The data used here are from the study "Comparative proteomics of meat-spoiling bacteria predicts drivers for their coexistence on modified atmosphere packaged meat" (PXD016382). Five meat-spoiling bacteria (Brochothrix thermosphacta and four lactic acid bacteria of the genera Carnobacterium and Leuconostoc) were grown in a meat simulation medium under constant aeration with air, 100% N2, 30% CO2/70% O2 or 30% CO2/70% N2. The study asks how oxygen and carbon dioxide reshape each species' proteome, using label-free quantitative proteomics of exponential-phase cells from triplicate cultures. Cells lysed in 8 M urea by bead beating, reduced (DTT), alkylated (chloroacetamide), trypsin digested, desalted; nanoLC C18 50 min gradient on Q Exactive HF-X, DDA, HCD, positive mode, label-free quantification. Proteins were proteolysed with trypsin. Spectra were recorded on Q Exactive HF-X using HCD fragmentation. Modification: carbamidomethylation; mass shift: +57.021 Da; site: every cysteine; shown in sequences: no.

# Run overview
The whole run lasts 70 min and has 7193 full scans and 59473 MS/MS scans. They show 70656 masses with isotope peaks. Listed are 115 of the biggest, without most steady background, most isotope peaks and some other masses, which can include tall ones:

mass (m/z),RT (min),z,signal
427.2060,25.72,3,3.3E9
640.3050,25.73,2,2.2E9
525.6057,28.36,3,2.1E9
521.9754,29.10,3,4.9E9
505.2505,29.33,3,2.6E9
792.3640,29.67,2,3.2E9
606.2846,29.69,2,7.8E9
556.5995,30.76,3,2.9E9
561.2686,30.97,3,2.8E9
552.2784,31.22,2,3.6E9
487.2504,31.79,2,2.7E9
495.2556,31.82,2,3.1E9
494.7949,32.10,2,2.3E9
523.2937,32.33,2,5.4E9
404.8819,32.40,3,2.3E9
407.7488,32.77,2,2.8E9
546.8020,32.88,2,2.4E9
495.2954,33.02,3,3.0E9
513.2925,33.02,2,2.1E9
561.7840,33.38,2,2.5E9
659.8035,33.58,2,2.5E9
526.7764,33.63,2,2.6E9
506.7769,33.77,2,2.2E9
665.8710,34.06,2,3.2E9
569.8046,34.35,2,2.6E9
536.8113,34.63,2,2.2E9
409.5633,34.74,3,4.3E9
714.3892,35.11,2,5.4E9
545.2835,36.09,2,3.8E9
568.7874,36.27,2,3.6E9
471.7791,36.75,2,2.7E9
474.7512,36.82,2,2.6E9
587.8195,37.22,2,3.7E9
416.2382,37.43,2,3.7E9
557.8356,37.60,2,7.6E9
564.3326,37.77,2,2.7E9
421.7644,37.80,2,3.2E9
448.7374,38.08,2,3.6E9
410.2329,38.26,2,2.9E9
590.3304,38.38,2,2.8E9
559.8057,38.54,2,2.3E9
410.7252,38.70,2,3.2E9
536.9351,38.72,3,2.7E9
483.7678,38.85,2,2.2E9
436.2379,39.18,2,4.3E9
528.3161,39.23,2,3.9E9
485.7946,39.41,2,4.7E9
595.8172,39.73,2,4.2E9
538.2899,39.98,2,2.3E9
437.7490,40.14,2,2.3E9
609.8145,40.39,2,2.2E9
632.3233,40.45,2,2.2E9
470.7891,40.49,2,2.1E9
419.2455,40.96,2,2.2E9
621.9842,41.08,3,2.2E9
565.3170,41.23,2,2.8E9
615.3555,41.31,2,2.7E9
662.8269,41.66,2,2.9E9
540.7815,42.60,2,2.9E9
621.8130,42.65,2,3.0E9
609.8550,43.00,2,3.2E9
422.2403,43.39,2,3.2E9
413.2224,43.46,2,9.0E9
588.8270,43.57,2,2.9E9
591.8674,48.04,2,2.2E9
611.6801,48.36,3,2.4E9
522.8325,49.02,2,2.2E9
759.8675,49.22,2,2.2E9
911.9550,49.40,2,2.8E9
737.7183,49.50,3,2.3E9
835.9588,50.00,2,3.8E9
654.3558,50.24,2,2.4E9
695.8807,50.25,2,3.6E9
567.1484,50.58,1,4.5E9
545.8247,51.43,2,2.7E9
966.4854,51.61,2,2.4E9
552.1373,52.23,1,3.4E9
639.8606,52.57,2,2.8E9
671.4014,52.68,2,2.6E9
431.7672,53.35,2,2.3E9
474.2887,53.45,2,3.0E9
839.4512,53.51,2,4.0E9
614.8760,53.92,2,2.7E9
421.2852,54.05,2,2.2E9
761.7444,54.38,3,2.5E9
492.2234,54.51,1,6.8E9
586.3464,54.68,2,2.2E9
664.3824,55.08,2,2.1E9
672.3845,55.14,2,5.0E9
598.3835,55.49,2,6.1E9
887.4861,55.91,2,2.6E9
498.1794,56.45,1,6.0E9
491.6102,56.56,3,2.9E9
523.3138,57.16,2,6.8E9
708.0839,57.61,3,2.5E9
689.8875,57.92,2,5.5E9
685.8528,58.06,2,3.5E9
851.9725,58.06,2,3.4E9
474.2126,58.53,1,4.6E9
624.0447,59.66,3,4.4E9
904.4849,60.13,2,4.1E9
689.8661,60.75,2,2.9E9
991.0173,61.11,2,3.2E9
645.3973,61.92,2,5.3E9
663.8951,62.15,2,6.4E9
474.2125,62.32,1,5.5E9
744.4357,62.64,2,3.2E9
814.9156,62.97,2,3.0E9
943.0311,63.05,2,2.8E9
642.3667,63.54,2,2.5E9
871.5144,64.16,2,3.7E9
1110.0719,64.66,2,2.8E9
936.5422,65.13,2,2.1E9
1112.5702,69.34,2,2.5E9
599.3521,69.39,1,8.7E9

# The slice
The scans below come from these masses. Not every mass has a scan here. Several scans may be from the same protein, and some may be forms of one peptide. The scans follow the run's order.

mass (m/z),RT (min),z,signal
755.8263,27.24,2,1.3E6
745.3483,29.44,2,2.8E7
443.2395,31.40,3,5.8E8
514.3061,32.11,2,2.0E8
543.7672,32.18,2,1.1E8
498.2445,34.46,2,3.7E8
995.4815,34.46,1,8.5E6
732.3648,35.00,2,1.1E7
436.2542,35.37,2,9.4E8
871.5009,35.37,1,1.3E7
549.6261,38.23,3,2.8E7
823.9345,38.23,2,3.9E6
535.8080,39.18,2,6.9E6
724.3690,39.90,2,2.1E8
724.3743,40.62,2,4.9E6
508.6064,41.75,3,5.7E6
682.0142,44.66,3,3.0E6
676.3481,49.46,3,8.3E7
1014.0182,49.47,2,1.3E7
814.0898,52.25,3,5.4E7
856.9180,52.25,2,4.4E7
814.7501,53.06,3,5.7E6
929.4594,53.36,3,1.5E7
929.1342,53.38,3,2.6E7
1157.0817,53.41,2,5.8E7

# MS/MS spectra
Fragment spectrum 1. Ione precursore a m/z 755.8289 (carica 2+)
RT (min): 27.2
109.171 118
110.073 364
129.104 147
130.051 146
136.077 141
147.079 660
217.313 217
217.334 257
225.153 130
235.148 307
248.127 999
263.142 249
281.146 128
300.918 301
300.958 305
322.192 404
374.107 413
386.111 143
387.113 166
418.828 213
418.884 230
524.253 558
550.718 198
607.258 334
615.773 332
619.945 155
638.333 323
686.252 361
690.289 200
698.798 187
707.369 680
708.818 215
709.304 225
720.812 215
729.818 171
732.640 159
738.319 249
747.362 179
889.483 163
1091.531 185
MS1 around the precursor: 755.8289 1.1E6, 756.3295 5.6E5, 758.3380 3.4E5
Ions assigned: nothing assigned
Potential peptides: not identified

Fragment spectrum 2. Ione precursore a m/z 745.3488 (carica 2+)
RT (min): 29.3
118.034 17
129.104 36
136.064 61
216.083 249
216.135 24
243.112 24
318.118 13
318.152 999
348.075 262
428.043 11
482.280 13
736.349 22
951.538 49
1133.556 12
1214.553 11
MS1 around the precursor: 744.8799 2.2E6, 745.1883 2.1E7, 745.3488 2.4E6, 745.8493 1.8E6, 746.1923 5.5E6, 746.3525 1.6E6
Ions assigned: y12 (1214.553)
Potential peptides:
1. QFGSGNSGTTNTYR, probability 60%
2. another sequence or form, probability 40%

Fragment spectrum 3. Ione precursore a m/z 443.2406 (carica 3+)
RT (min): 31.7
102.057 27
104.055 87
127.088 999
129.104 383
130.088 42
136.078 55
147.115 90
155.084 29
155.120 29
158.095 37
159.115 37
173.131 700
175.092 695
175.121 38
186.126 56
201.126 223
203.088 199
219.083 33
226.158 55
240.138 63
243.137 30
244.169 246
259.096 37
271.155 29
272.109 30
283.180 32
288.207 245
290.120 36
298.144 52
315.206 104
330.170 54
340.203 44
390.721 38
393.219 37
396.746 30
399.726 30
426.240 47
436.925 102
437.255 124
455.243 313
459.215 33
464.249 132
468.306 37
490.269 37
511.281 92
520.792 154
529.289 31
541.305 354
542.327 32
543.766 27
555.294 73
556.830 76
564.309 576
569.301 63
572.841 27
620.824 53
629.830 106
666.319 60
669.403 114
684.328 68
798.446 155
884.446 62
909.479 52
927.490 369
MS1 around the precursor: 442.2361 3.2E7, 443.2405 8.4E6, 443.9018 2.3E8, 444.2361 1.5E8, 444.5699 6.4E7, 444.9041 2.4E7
Ions assigned: nothing assigned
Potential peptides: no reliable match

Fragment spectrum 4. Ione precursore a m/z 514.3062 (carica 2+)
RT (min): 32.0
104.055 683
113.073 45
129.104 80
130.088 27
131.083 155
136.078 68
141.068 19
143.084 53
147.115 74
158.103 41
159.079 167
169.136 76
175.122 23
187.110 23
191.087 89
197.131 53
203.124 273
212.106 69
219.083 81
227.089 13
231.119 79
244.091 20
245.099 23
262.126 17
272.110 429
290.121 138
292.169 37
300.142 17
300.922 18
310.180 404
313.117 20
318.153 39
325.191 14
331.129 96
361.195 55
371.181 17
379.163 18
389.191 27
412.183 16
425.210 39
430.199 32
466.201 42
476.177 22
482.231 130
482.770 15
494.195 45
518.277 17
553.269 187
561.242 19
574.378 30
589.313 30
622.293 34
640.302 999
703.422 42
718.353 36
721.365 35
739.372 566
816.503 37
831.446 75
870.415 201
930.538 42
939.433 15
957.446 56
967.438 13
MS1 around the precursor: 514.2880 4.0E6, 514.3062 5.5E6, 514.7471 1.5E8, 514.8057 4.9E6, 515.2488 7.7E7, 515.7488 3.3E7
Ions assigned: y1 (175.122), b2 (212.106), b3 (325.191), y5 (574.378), y6 (703.422), y7 (816.503), y8 (930.538)
Potential peptides:
1. PNIESAIKR, probability 90%
Another precursor seems to contribute: ASMVSAGDYK (2+), giving y1 (147.115), b2 (159.079), b3 (290.121), y2 (310.180), b4 (389.191), y3 (425.210), y4 (482.231), y5 (553.269), y6 (640.302), y7 (739.372), y8 (870.415), y9 (957.446)

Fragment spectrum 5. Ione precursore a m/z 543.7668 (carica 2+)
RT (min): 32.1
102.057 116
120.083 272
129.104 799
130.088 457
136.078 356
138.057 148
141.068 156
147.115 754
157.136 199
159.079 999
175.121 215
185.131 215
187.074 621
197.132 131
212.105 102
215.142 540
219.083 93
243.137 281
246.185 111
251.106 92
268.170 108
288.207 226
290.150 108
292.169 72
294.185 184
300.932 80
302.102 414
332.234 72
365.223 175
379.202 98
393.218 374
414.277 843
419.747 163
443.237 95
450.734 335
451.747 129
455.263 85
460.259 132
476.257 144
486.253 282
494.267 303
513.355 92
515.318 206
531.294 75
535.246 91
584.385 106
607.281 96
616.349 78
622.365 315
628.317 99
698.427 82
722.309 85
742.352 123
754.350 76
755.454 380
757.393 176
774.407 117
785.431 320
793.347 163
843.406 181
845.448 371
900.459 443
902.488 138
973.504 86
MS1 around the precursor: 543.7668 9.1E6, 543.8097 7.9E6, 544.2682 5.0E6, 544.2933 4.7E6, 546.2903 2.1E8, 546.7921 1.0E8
Ions assigned: imm E (102.057), imm F (120.083), y1-H2O (129.104), y1-NH3 (130.088), imm Y (136.078), y1 (147.115), a2 (159.079), b2 (187.074), internal YK (292.169), y2 (294.185), b3 (302.102), y3 (365.223), y6^2 (393.218), y7^2 (450.734), y4-H2O (476.257), y8^2 (486.253), y4 (494.267), y5 (622.365), b6 (722.309), y6 (785.431), b7 (793.347), y7 (900.459)
Potential peptides:
1. DADYKEAFK, probability 99%

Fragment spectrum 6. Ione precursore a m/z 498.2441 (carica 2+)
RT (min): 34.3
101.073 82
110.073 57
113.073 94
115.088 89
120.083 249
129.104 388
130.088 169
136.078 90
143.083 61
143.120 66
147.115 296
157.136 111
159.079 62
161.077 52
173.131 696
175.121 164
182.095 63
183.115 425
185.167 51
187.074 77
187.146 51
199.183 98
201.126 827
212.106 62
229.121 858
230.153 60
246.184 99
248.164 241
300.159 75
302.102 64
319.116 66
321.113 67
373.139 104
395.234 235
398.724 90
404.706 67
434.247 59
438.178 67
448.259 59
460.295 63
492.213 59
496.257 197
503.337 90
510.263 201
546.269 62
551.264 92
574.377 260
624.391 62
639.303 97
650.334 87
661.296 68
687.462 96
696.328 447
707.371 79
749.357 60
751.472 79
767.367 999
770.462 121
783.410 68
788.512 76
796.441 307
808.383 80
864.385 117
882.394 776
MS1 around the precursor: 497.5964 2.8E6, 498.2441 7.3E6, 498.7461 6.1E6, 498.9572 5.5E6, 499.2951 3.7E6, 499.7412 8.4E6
Ions assigned: imm F (120.083), y1-H2O (129.104), y1-NH3 (130.088), y1 (147.115), internal DA-CO (159.079), internal DA (187.074), a2 (201.126), b2 (229.121), y2-H2O (230.153), y2 (248.164), b3 (300.159), internal GED (302.102), internal DAGE (373.139), y3 (395.234), y4 (510.263), y5 (639.303), y6 (696.328), y7-H2O (749.357), y7 (767.367), y8-H2O (864.385), y8 (882.394)
Potential peptides:
1. LDAGEDFTK, probability 99%

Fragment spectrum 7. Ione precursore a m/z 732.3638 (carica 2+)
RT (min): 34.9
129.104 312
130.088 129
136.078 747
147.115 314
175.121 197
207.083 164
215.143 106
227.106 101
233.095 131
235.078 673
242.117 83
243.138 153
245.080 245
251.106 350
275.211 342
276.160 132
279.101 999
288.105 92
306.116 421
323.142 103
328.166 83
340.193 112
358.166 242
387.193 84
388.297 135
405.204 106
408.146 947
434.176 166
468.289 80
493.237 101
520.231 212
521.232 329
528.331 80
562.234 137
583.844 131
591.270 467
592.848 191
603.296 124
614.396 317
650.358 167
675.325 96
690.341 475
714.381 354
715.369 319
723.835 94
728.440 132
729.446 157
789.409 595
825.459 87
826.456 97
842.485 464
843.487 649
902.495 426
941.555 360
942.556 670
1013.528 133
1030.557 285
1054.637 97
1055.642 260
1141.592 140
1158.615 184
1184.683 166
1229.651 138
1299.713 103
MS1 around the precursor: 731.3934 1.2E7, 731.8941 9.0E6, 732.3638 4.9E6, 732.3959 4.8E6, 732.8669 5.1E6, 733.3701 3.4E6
Ions assigned: y1-H2O (129.104), y1-NH3 (130.088), y1 (147.115), a2 (207.083), b2 (235.078), b3-CH4SO (242.117), y2 (276.160), b3-H2O (288.105), b3 (306.116), internal AQQ (328.166), y3-H2O (387.193), y3 (405.204), b4 (434.176), y4 (520.231), b5 (562.234), y5 (591.270), b6 (675.325), y6 (690.341), y7 (789.409), y8 (902.495), y9-NH3 (1013.528), y9 (1030.557), y10-NH3 (1141.592), y10 (1158.615), y11 (1229.651)
Potential peptides:
1. M[Oxidation]SAQQIVVADEEK, probability 99%
Another precursor seems to contribute: YDELVNNPEIKK (2+), giving y2 (275.211), b2 (279.101), y3 (388.297), b3 (408.146), b4 (521.232), y5 (614.396), y6 (728.440), y7 (842.485), y8 (941.555), y9 (1054.637)

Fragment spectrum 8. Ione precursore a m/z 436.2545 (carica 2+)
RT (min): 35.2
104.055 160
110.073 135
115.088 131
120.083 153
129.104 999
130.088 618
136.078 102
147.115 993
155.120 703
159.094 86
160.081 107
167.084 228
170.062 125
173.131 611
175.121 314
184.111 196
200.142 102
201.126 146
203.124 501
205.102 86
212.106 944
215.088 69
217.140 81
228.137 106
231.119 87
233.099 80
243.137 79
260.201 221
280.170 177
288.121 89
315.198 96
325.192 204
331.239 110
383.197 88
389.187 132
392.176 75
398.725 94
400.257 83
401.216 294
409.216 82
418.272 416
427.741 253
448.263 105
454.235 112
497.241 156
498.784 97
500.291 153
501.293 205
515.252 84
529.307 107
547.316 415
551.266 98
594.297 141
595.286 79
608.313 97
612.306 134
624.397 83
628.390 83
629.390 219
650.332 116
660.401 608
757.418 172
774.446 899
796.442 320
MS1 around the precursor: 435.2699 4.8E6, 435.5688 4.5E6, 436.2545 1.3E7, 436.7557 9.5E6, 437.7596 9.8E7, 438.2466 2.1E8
Compared with scan 4, this peptide measures about 156.10 Da lighter. The peaks in common include that scan's b2 and b3. Shifted by that mass: scan 4's y5 to 418.272 (y4 here), y6 to 547.316 (y5 here), y7 to 660.401 (y6 here), y8 to 774.446 (y7 here).
Ions assigned: y1-H2O (129.104), y1-NH3 (130.088), y1 (147.115), a2 (184.111), internal NI-CO (200.142), y4-NH3^2 (201.126), b2 (212.106), internal NI (228.137), internal IE (243.137), y2 (260.201), internal ESA (288.121), b3 (325.192), y3 (331.239), y4-H2O (400.257), y4 (418.272), parent-NH3^2 (427.741), b4 (454.235), y5-H2O (529.307), y5 (547.316), b6-H2O (594.297), b6-NH3 (595.286), b6 (612.306), y6 (660.401), y7-NH3 (757.418), y7 (774.446)
Potential peptides:
1. PNIESAIK, probability 99%

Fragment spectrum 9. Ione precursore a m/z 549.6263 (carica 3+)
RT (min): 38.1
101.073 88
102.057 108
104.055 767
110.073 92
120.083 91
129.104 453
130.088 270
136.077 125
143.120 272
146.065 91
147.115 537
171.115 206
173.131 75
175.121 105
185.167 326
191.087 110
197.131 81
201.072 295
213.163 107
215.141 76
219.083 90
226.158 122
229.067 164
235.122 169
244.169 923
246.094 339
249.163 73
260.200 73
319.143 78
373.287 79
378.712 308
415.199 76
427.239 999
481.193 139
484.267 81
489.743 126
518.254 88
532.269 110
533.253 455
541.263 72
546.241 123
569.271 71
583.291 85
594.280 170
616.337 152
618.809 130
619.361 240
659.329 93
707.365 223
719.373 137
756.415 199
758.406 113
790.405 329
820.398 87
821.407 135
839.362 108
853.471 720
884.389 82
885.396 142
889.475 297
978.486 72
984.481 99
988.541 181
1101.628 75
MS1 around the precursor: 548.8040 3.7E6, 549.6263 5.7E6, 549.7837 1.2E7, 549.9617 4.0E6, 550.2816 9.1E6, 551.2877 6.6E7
Ions assigned: imm Q (101.073), imm E (102.057), imm M (104.055), y1-H2O (129.104), y1-NH3 (130.088), y1 (147.115), a2 (191.087), b2-H2O (201.072), b2 (219.083), internal SAQQ (415.199), b5 (546.241), b6 (659.329), y6 (719.373), y7 (790.405), y8 (889.475), y9 (988.541), y10 (1101.628)
Potential peptides:
1. MSAQQIVVADEEKAK, probability 99%

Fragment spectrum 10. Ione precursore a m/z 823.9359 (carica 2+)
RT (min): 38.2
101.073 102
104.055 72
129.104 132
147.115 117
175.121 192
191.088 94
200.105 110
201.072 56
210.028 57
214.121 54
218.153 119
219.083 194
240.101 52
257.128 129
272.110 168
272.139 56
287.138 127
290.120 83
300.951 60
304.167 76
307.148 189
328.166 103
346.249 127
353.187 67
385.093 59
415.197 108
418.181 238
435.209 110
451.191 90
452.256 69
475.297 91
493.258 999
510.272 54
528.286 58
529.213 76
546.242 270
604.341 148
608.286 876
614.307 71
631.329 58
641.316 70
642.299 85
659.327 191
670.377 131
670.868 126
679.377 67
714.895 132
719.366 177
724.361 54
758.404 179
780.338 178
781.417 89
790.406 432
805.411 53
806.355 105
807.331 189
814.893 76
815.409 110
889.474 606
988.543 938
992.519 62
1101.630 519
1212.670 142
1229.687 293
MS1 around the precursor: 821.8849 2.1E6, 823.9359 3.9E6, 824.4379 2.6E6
Same neutral mass as scan 9, at another charge and at about the same time. Recurring here: that scan's b5, b6, y1, y6, y7, y8, y9 and y10.
Ions assigned: imm Q (101.073), imm M (104.055), y1-H2O (129.104), y1 (147.115), a2 (191.088), internal AQ (200.105), b2-H2O (201.072), y2 (218.153), b2 (219.083), internal QQ (257.128), b3-H2O (272.110), internal SAQ (287.138), b3 (290.120), internal AQQ (328.166), y3 (346.249), internal SAQQ (415.197), b4 (418.181), y4 (475.297), b5-NH3 (529.213), b5 (546.242), y5 (604.341), a6 (631.329), b6-H2O (641.316), b6-NH3 (642.299), b6 (659.327), y12-H2O^2 (670.377), y12-NH3^2 (670.868), y12^2 (679.377), y13^2 (714.895), y6 (719.366), y7 (790.406), y8 (889.474), y9 (988.543), y10 (1101.630), y11-NH3 (1212.670), y11 (1229.687)
Potential peptides:
1. MSAQQIVVADEEKAK, probability 99%

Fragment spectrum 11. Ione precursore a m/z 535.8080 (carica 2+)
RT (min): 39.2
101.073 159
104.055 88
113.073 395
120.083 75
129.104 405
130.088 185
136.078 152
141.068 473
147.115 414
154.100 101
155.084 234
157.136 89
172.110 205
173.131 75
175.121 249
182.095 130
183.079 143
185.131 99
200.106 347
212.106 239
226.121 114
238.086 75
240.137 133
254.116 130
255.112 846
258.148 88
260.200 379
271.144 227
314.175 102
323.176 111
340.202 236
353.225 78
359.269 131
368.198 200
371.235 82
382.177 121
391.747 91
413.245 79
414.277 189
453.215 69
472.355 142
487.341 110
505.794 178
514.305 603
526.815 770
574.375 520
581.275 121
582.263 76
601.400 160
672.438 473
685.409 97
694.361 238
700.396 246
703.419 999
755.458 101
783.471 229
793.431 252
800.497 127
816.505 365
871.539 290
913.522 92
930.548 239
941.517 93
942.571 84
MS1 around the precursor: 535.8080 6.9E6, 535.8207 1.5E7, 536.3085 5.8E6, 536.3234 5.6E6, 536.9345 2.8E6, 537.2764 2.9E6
Compared with scan 4, this peptide measures about 43.00 Da heavier. The peaks in common include scan 4's y1, y5, y6, y7 and y8. Moved by the same mass: that scan's b2 to 255.112, b3 to 368.198.
Ions assigned: a1 (113.073), b1 (141.068), y1 (175.121), b2-NH3 (238.086), b2 (255.112), a3 (340.202), b3 (368.198), y4 (487.341), y5 (574.375), y6-H2O (685.409), y6 (703.419), y7 (816.505), y8-NH3 (913.522), y8 (930.548)
Potential peptides:
1. [Carbamyl]-PNIESAIKR, probability 70%
2. another sequence or form, probability 30%

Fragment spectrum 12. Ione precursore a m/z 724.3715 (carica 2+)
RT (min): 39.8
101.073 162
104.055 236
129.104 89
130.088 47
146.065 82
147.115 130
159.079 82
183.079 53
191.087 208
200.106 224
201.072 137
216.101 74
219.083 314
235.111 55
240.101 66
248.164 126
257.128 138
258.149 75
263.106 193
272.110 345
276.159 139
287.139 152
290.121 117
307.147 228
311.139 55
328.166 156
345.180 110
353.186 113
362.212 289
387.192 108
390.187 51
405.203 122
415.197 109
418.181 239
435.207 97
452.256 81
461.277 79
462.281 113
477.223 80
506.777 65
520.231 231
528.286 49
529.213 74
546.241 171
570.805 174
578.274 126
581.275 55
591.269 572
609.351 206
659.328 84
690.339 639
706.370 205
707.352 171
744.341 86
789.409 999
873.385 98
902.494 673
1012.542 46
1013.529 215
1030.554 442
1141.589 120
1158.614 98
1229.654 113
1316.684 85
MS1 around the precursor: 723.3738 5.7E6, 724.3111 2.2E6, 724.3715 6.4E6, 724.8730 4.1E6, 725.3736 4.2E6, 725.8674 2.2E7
Compared with scan 7, the neutral mass is about 15.98 Da lighter. The peaks in common include scan 7's y4, y5, y6, y7, y8, y9, y10 and y11. Moved by the same mass: that scan's b4 to 418.181, b5 to 546.241, b6 to 659.328.
Ions assigned: imm Q (101.073), imm M (104.055), y1-H2O (129.104), y1-NH3 (130.088), y1 (147.115), internal SA (159.079), a2 (191.087), internal AQ (200.106), b2-H2O (201.072), b2 (219.083), internal QQ (257.128), y2-H2O (258.149), b3-H2O (272.110), y2 (276.159), internal SAQ (287.139), b3 (290.121), internal AQQ (328.166), y3-H2O (387.192), a4 (390.187), y3 (405.203), internal SAQQ (415.197), b4 (418.181), y9-H2O^2 (506.777), y4 (520.231), b5-NH3 (529.213), b5 (546.241), y10-H2O^2 (570.805), y5 (591.269), b6 (659.328), y6 (690.339), y7 (789.409), y8 (902.494), y9-H2O (1012.542), y9-NH3 (1013.529), y9 (1030.554), y10-NH3 (1141.589), y10 (1158.614), y11 (1229.654), y12 (1316.684)
Potential peptides:
1. MSAQQIVVADEEK, probability 99%

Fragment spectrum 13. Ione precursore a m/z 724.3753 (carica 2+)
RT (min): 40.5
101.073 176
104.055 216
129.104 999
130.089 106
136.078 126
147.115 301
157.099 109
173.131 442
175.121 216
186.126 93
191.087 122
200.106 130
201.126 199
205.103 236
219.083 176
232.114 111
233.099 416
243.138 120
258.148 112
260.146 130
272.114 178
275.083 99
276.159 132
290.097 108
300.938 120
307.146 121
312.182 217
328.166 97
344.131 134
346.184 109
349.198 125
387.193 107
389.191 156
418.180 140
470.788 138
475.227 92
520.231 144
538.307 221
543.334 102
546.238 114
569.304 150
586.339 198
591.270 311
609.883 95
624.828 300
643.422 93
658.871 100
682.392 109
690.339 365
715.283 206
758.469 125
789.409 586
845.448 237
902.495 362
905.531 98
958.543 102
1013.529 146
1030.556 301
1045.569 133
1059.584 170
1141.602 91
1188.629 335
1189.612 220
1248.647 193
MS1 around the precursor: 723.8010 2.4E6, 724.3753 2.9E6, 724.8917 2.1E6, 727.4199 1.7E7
The same precursor as scan 12. Recurring here: scan 12's y1, y2, y4, y5, y6, y7, y8 and y9.
Ions assigned: imm Q (101.073), imm M (104.055), y1-H2O (129.104), y1-NH3 (130.089), y1 (147.115), a2 (191.087), b2 (219.083), y2-H2O (258.148), b3-H2O (272.114), y2 (276.159), internal AQQ (328.166), y3-H2O (387.193), b4 (418.180), y4 (520.231), b5 (546.238), y5 (591.270), y6 (690.339), y7 (789.409), y8 (902.495), y9-NH3 (1013.529), y9 (1030.556)
Potential peptides:
1. MSAQQIVVADEEK, probability 90%

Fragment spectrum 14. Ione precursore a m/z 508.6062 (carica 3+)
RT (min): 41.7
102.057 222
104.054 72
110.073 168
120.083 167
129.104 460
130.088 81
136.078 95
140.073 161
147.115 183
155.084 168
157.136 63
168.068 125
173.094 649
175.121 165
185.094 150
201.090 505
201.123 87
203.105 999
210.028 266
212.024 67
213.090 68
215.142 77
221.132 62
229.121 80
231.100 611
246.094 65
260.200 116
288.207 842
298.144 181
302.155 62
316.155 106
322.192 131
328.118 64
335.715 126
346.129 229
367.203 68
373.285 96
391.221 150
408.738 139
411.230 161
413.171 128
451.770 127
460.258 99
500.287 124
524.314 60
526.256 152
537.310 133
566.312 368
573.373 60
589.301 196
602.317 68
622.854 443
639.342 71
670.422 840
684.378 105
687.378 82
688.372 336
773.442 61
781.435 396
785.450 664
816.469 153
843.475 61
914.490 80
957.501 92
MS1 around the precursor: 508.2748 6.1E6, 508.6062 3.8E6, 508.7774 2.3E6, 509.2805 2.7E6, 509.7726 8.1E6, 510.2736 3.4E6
Ions assigned: imm E (102.057), imm F (120.083), y1-H2O (129.104), y1-NH3 (130.088), imm Y (136.078), y1 (147.115), y3 (367.203), y7^2 (391.221), y5 (537.310), y6 (684.378), y7 (781.435)
Potential peptides:
1. NGTENKVPFGLGYK, probability 90%
Another precursor seems to contribute: TEDPAEILK (2+), giving b2 (231.100), y2 (260.200), b3 (346.129), y3 (373.285), y6 (670.422), y7 (785.450), y8 (914.490)

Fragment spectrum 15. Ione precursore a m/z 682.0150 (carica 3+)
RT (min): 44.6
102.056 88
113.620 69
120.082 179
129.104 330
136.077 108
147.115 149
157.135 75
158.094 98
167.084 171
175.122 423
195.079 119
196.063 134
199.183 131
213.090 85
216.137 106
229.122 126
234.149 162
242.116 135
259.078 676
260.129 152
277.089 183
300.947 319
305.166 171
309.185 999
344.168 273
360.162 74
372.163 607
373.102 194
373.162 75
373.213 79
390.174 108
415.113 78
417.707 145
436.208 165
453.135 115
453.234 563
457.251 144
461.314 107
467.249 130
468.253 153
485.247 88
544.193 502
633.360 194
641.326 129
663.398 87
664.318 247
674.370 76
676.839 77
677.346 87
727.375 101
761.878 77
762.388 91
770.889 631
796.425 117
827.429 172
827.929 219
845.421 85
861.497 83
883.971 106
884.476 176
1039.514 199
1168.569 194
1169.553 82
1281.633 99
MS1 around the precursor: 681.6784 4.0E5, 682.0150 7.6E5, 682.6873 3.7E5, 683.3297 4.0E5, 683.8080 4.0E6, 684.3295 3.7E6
Ions assigned: a1 (102.056), y1-H2O (129.104), imm Y (136.077), y1 (147.115), b2-CH4SO (213.090), y2-H2O (216.137), y2 (234.149), internal STA-H2O (242.116), b2-H2O (259.078), internal STA (260.129), b2 (277.089), b3-H2O (372.163), internal ISTA (373.213), b3 (390.174), y4 (461.314), b4-H2O (485.247), y6 (633.360), y11^2 (641.326), y12^2 (676.839), y12^2+i (677.346), y13^2 (727.375), y14-H2O^2 (761.878), b7 (762.388), y14^2 (770.889), y7 (796.425), y15^2 (827.429), y15^2+i (827.929), y16^2 (883.971), y16^2+i (884.476), y9 (1039.514), y10 (1168.569), y11 (1281.633)
Potential peptides:
1. EM[Oxidation]LISTALEDQYGDKVSK at M+1, probability 99%

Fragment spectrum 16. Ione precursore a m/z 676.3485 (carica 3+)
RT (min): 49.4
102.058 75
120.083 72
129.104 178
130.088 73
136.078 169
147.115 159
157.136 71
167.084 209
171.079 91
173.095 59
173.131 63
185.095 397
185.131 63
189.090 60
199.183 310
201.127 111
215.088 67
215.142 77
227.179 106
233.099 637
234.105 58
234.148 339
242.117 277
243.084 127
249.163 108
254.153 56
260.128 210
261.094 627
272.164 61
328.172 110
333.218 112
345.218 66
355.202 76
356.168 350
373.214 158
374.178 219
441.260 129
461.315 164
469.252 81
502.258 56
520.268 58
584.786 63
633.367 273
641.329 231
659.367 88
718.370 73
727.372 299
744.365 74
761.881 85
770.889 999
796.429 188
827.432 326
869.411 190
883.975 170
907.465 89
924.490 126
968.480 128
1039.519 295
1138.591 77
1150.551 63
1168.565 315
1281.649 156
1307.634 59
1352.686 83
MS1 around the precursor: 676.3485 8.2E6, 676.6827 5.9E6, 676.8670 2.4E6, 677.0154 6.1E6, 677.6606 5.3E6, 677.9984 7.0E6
Ions assigned: a1 (102.058), y1-H2O (129.104), y1-NH3 (130.088), imm Y (136.078), y1 (147.115), internal AL-CO (157.136), internal ST-H2O (171.079), internal TA (173.095), internal IS-CO (173.131), internal AL (185.131), internal ST (189.090), internal LI-CO (199.183), internal IS (201.127), internal LI (227.179), a2 (233.099), y2 (234.148), internal STA-H2O (242.117), b2-H2O (243.084), internal STA (260.128), b2 (261.094), y3 (333.218), b3-H2O (356.168), internal ISTA (373.214), b3 (374.178), y4 (461.315), b4-H2O (469.252), y9^2 (520.268), y10^2 (584.786), y6 (633.367), y11^2 (641.329), y13-H2O^2 (718.370), y13^2 (727.372), y14-H2O^2 (761.881), y14^2 (770.889), y7 (796.429), y15^2 (827.432), y16^2 (883.975), y8-NH3 (907.465), y8 (924.490), y9 (1039.519), y10-H2O (1150.551), y10 (1168.565), y11 (1281.649), y12 (1352.686)
Potential peptides:
1. EMLISTALEDQYGDKVSK, probability 99%
Another precursor seems to contribute: LTGLVFDETTTR (2+), giving b2 (215.142), b3 (272.164), y7 (869.411), y8 (968.480), y10 (1138.591)

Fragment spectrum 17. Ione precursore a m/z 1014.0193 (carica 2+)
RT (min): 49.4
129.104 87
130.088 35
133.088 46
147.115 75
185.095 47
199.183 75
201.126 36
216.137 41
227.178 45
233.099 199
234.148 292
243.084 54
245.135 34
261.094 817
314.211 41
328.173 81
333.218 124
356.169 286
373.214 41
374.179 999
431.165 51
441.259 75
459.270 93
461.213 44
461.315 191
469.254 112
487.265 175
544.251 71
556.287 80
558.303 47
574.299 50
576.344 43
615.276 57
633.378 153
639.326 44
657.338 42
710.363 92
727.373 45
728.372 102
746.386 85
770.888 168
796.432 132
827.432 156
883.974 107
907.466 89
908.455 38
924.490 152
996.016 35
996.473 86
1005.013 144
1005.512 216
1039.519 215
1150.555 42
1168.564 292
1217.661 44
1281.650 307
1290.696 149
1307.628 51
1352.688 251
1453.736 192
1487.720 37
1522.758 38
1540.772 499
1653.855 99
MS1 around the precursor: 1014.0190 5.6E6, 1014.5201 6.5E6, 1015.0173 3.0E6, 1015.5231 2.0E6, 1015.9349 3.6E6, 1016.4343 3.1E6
Same neutral mass as scan 16, in a different charge state and at about the same time. Recurring here: scan 16's y9, y10, y11, y12, y13^2, y14^2, y15^2 and y16^2.
Ions assigned: y1-H2O (129.104), y1-NH3 (130.088), y1 (147.115), internal LI-CO (199.183), internal IS (201.126), y2-H2O (216.137), internal LI (227.178), a2 (233.099), y2 (234.148), b2-H2O (243.084), internal ML (245.135), b2 (261.094), internal LIS (314.211), y3 (333.218), b3-H2O (356.169), internal ISTA (373.214), b3 (374.179), a4 (459.270), y4 (461.315), b4-H2O (469.254), b4 (487.265), b5-H2O (556.287), b5 (574.299), y5 (576.344), b6-H2O (657.338), y13^2 (727.373), b7-H2O (728.372), b7 (746.386), y14^2 (770.888), y7 (796.432), y15^2 (827.432), y16^2 (883.974), y8-NH3 (907.466), y8 (924.490), parent-H2O^2 (1005.013), parent-NH3^2 (1005.512), y9 (1039.519), y10-H2O (1150.555), y10 (1168.564), y11 (1281.650), y12 (1352.688), y13 (1453.736), y14-H2O (1522.758), y14 (1540.772), y15 (1653.855)
Potential peptides:
1. EMLISTALEDQYGDKVSK, probability 99%

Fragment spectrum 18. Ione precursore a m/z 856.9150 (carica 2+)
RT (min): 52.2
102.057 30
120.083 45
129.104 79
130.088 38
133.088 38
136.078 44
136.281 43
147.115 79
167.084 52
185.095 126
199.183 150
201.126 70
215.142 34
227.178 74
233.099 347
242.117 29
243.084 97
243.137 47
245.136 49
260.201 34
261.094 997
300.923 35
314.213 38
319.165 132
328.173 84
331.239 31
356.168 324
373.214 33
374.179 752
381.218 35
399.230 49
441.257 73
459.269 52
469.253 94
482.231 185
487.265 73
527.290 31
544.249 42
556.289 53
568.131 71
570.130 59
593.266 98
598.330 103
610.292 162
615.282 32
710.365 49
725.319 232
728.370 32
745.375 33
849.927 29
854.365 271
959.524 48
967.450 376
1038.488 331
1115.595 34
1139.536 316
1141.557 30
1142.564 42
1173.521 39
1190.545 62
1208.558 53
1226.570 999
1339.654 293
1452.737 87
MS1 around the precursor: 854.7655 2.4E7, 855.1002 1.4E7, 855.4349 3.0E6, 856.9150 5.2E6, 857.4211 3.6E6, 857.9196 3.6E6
Against scan 16, this peptide measures about 314.21 Da lighter. Shared peaks include scan 16's b2, b3 and y1. Moved by the same mass: that scan's y6 to 319.165 (y3 here), y7 to 482.231 (y4 here), y8 to 610.292 (y5 here), y9 to 725.319 (y6 here), y10 to 854.365 (y7 here).
Ions assigned: a1 (102.057), y1-H2O (129.104), y1-NH3 (130.088), imm Y (136.078), y1 (147.115), internal LI-CO (199.183), internal IS (201.126), internal LE-CO (215.142), internal LI (227.178), a2 (233.099), b2-H2O (243.084), internal LE (243.137), internal ML (245.136), b2 (261.094), internal LIS (314.213), y3 (319.165), b3-H2O (356.168), internal ISTA (373.214), b3 (374.179), a4 (459.269), b4-H2O (469.253), y4 (482.231), b4 (487.265), b5-H2O (556.289), y5-NH3 (593.266), y5 (610.292), y6 (725.319), b7-H2O (728.370), y7 (854.365), y8 (967.450), y9 (1038.488), y10 (1139.536), y11-H2O (1208.558), y11 (1226.570), y12 (1339.654), y13 (1452.737)
Potential peptides:
1. EMLISTALEDQYGDK, probability 99%

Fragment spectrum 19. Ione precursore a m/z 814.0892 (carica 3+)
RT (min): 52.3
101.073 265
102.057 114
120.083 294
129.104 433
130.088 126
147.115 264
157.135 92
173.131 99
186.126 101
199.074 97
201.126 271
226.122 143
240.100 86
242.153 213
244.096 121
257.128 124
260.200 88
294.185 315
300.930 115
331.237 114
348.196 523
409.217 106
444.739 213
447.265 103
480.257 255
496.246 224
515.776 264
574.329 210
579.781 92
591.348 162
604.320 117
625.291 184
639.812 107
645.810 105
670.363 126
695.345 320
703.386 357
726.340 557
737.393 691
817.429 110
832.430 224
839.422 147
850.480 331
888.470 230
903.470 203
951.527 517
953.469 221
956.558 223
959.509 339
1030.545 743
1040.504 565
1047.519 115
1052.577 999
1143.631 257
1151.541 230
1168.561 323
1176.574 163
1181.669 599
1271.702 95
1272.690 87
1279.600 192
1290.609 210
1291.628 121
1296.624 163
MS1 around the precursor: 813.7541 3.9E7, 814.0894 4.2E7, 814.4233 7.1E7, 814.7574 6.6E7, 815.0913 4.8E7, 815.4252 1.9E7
Ions assigned: imm Q (101.073), imm E (102.057), imm F (120.083), y1-H2O (129.104), y1-NH3 (130.088), y1 (147.115), internal QL (242.153), internal DQ (244.096), internal QQ (257.128), y2 (294.185), b7^2 (409.217), b8^2 (444.739), b9^2 (480.257), y4 (496.246), b10^2 (515.776), y5 (625.291), y11-H2O^2 (639.812), b6 (670.363), y6 (726.340), b7 (817.429), y7 (839.422), b8 (888.470), y8 (953.469), b9 (959.509), b10 (1030.545), y9 (1040.504), b11 (1143.631), y10-NH3 (1151.541), y10 (1168.561), b12 (1271.702), y11-NH3 (1279.600), y11 (1296.624)
Potential peptides:
1. KQLGDQFAAALQQSNITESDFK at M+1, probability 99%

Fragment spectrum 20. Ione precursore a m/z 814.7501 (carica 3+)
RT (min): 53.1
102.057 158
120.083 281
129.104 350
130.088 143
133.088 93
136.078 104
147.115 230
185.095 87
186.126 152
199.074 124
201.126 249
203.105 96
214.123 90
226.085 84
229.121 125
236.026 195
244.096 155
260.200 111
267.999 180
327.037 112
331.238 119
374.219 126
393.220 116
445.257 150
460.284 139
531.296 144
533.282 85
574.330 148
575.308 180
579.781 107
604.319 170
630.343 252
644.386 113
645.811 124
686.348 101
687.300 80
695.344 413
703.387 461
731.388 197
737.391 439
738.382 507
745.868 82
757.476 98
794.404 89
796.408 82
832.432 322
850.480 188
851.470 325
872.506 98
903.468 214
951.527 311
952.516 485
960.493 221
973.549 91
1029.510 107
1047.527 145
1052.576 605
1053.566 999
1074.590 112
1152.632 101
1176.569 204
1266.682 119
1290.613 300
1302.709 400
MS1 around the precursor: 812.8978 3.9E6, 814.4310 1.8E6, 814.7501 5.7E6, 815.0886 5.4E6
Ions assigned: imm E (102.057), imm F (120.083), y1-H2O (129.104), y1-NH3 (130.088), imm Y (136.078), y1 (147.115), internal TT-H2O (185.095), internal NV-CO (186.126), internal VT (201.126), internal TT (203.105), internal NV (214.123), internal EN-H2O (226.085), internal VE (229.121), internal EN (244.096), y2 (260.200), y3 (331.238), y4 (460.284), b4 (533.282), y5 (575.308), b11-H2O^2 (579.781), b5 (604.319), b12^2 (645.811), b13^2 (695.344), b6 (703.387), y6 (738.382), b14^2 (745.868), b7 (832.432), y7 (851.470), b8 (903.468), y8 (952.516), b9 (960.493), b10-H2O (1029.510), b10 (1047.527), y9 (1053.566), y10 (1152.632), b11 (1176.569), y11 (1266.682), b12 (1290.613)
Potential peptides:
1. KFEQAVEAGSENVTTLYN[Deamidated]EAIK, probability 90%

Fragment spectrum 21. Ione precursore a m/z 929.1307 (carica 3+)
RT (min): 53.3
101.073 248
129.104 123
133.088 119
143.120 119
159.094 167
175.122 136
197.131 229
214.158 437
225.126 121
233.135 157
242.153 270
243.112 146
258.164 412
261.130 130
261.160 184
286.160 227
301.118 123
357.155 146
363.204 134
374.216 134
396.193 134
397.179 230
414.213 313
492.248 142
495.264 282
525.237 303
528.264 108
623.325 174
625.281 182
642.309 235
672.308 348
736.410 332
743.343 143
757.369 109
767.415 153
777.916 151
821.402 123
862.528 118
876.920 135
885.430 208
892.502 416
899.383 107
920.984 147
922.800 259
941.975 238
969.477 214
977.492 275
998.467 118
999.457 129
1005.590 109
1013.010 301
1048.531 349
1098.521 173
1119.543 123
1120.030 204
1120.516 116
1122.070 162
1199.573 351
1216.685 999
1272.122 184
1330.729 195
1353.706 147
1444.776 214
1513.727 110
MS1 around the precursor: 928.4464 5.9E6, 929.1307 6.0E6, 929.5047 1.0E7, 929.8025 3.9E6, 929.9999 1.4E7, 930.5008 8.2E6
Ions assigned: a1 (101.073), y1 (175.122), a2 (214.158), b2-NH3 (225.126), b2 (242.153), internal GDQ (301.118), y3 (363.204), b4-H2O (396.193), b4-NH3 (397.179), y4 (492.248), b5-NH3 (525.237), b6-NH3 (672.308), b7-NH3 (743.343), y13^2 (757.369), y6 (767.415), y14^2 (821.402), y15-NH3^2 (876.920), y15^2 (885.430), parent-H2O^3 (922.800), y16^2 (941.975), y8 (969.477), y17^2 (977.492), y18^2 (1013.010), y19^2 (1048.531), y9 (1098.521), y20^2 (1122.070), y10 (1199.573), y23^2 (1272.122), y13 (1513.727)
Potential peptides:
1. QLGDQFAAALQQSNITESDFKETSR at M+1, probability 95%

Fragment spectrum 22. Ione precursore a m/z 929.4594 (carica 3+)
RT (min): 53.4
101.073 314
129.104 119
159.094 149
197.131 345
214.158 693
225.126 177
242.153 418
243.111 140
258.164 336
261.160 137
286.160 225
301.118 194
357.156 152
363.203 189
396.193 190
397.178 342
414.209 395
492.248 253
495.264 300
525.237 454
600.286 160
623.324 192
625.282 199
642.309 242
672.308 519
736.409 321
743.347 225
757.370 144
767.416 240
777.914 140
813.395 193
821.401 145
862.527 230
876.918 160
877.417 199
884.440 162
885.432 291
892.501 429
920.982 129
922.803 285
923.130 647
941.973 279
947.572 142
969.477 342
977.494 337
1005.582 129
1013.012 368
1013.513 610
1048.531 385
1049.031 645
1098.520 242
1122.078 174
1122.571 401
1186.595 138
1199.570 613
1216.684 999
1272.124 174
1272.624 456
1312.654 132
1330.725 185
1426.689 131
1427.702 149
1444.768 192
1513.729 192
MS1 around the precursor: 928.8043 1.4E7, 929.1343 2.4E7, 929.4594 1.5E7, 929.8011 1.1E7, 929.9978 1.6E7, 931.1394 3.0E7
Ions assigned: a1 (101.073), a2 (214.158), b2-NH3 (225.126), b2 (242.153), internal GDQ (301.118), y3 (363.203), b4-H2O (396.193), b4-NH3 (397.178), y4 (492.248), b5-NH3 (525.237), y10^2 (600.286), b6-NH3 (672.308), b7-NH3 (743.347), y13^2 (757.370), y6 (767.416), b8-H2O (813.395), y14^2 (821.401), y15-NH3^2 (876.918), y15-NH3^2+i (877.417), b9-H2O (884.440), y15^2 (885.432), parent-H2O^3 (922.803), parent-NH3^3 (923.130), y16^2 (941.973), y8 (969.477), y17^2 (977.494), y18^2 (1013.012), y18^2+i (1013.513), y19^2 (1048.531), y19^2+i (1049.031), y9 (1098.520), y10 (1199.570), y23^2 (1272.124), y23^2+i (1272.624), y11 (1312.654), y12 (1426.689), y12+i (1427.702), y13 (1513.729)
Potential peptides:
1. QLGDQFAAALQQSNITESDFKETSR at M+2, probability 85%
2. another sequence or form, probability 15%

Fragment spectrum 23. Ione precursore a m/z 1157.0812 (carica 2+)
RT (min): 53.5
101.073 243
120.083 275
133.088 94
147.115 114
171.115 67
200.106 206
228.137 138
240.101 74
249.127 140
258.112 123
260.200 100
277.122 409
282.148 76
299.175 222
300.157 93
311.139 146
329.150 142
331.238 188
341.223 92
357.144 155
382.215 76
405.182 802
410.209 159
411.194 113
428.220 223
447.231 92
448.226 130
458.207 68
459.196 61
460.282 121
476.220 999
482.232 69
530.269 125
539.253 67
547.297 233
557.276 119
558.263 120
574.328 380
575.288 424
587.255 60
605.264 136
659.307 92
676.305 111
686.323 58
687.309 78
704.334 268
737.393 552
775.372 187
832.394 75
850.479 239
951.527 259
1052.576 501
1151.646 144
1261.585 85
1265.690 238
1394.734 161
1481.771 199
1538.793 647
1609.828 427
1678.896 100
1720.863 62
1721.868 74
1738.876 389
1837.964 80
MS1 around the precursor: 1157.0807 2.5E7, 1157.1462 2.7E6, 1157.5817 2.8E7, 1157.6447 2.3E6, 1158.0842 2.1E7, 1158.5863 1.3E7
Against scan 20, this peptide measures about 129.08 Da lighter. Recurring here: that scan's y1, y2, y3 and y4.
Ions assigned: imm Q (101.073), imm F (120.083), y1 (147.115), internal AV (171.115), internal QA (200.106), internal EQ-H2O (240.101), a2 (249.127), internal EQ (258.112), y2 (260.200), b2 (277.122), internal QAV (299.175), internal EQA-H2O (311.139), internal EQA (329.150), y3 (331.238), b3 (405.182), internal EQAV (428.220), a4 (448.226), b4-H2O (458.207), b4-NH3 (459.196), y4 (460.282), b4 (476.220), a5 (547.297), b5-H2O (557.276), b5-NH3 (558.263), y5 (574.328), b5 (575.288), b6-H2O (686.323), b6-NH3 (687.309), b6 (704.334), y6 (737.393), b7 (775.372), b8 (832.394), y7 (850.479), y8 (951.527), y9 (1052.576), y10 (1151.646), b12 (1261.585), y11 (1265.690), y12 (1394.734), y13 (1481.771), y14 (1538.793), y15 (1609.828), y16-H2O (1720.863), y16-H2O+i (1721.868), y16 (1738.876)
Potential peptides:
1. FEQAVEAGSENVTTLYNEAIK, probability 99%

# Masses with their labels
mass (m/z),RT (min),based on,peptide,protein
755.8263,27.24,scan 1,no label,-
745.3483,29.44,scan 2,QFGSGNSGTTNTYR (uncertain),"plsY, if the peptide is right"
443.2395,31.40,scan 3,no label,-
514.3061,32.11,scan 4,PNIESAIKR,rpsT
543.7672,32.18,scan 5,DADYKEAFK,prsA
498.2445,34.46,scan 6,LDAGEDFTK,prsA
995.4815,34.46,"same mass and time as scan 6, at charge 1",LDAGEDFTK,prsA
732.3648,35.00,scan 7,M[Oxidation]SAQQIVVADEEK,prsA
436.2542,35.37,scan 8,PNIESAIK,rpsT
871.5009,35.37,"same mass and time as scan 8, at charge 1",PNIESAIK,rpsT
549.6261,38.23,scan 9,MSAQQIVVADEEKAK,prsA
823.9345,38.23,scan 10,MSAQQIVVADEEKAK,prsA
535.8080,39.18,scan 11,[Carbamyl]-PNIESAIKR (uncertain),"rpsT, if the peptide is right"
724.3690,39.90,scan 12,MSAQQIVVADEEK,prsA
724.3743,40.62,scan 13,MSAQQIVVADEEK,prsA
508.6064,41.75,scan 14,NGTENKVPFGLGYK,plsY
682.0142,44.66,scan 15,EM[Oxidation]LISTALEDQYGDKVSK at M+1,prsA
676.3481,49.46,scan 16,EMLISTALEDQYGDKVSK,prsA
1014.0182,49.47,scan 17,EMLISTALEDQYGDKVSK,prsA
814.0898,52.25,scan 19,KQLGDQFAAALQQSNITESDFK at M+1,prsA
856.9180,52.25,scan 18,EMLISTALEDQYGDK,prsA
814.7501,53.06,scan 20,KFEQAVEAGSENVTTLYN[Deamidated]EAIK,rpsT
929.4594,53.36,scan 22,QLGDQFAAALQQSNITESDFKETSR at M+2,prsA
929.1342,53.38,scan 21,QLGDQFAAALQQSNITESDFKETSR at M+1,prsA
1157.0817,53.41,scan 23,FEQAVEAGSENVTTLYNEAIK,rpsT

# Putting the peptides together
- Scans 4, 8, 20 and 23: 4 peptides of Small ribosomal subunit protein bS20 (rpsT, A0A2R8A1F8). These scans cover residues 2-10 and 34-55 of its 84 residues. Scan 11 may belong here too.
- Scans 5, 6, 7, 9, 10, 12, 13, 15, 16, 17, 18, 19, 21 and 22: 8 peptides of Foldase protein PrsA (prsA, A0A2R7ZZ56). These scans cover residues 54-71, 83-108, 125-133, 139-153 and 159-167 of its 295 residues.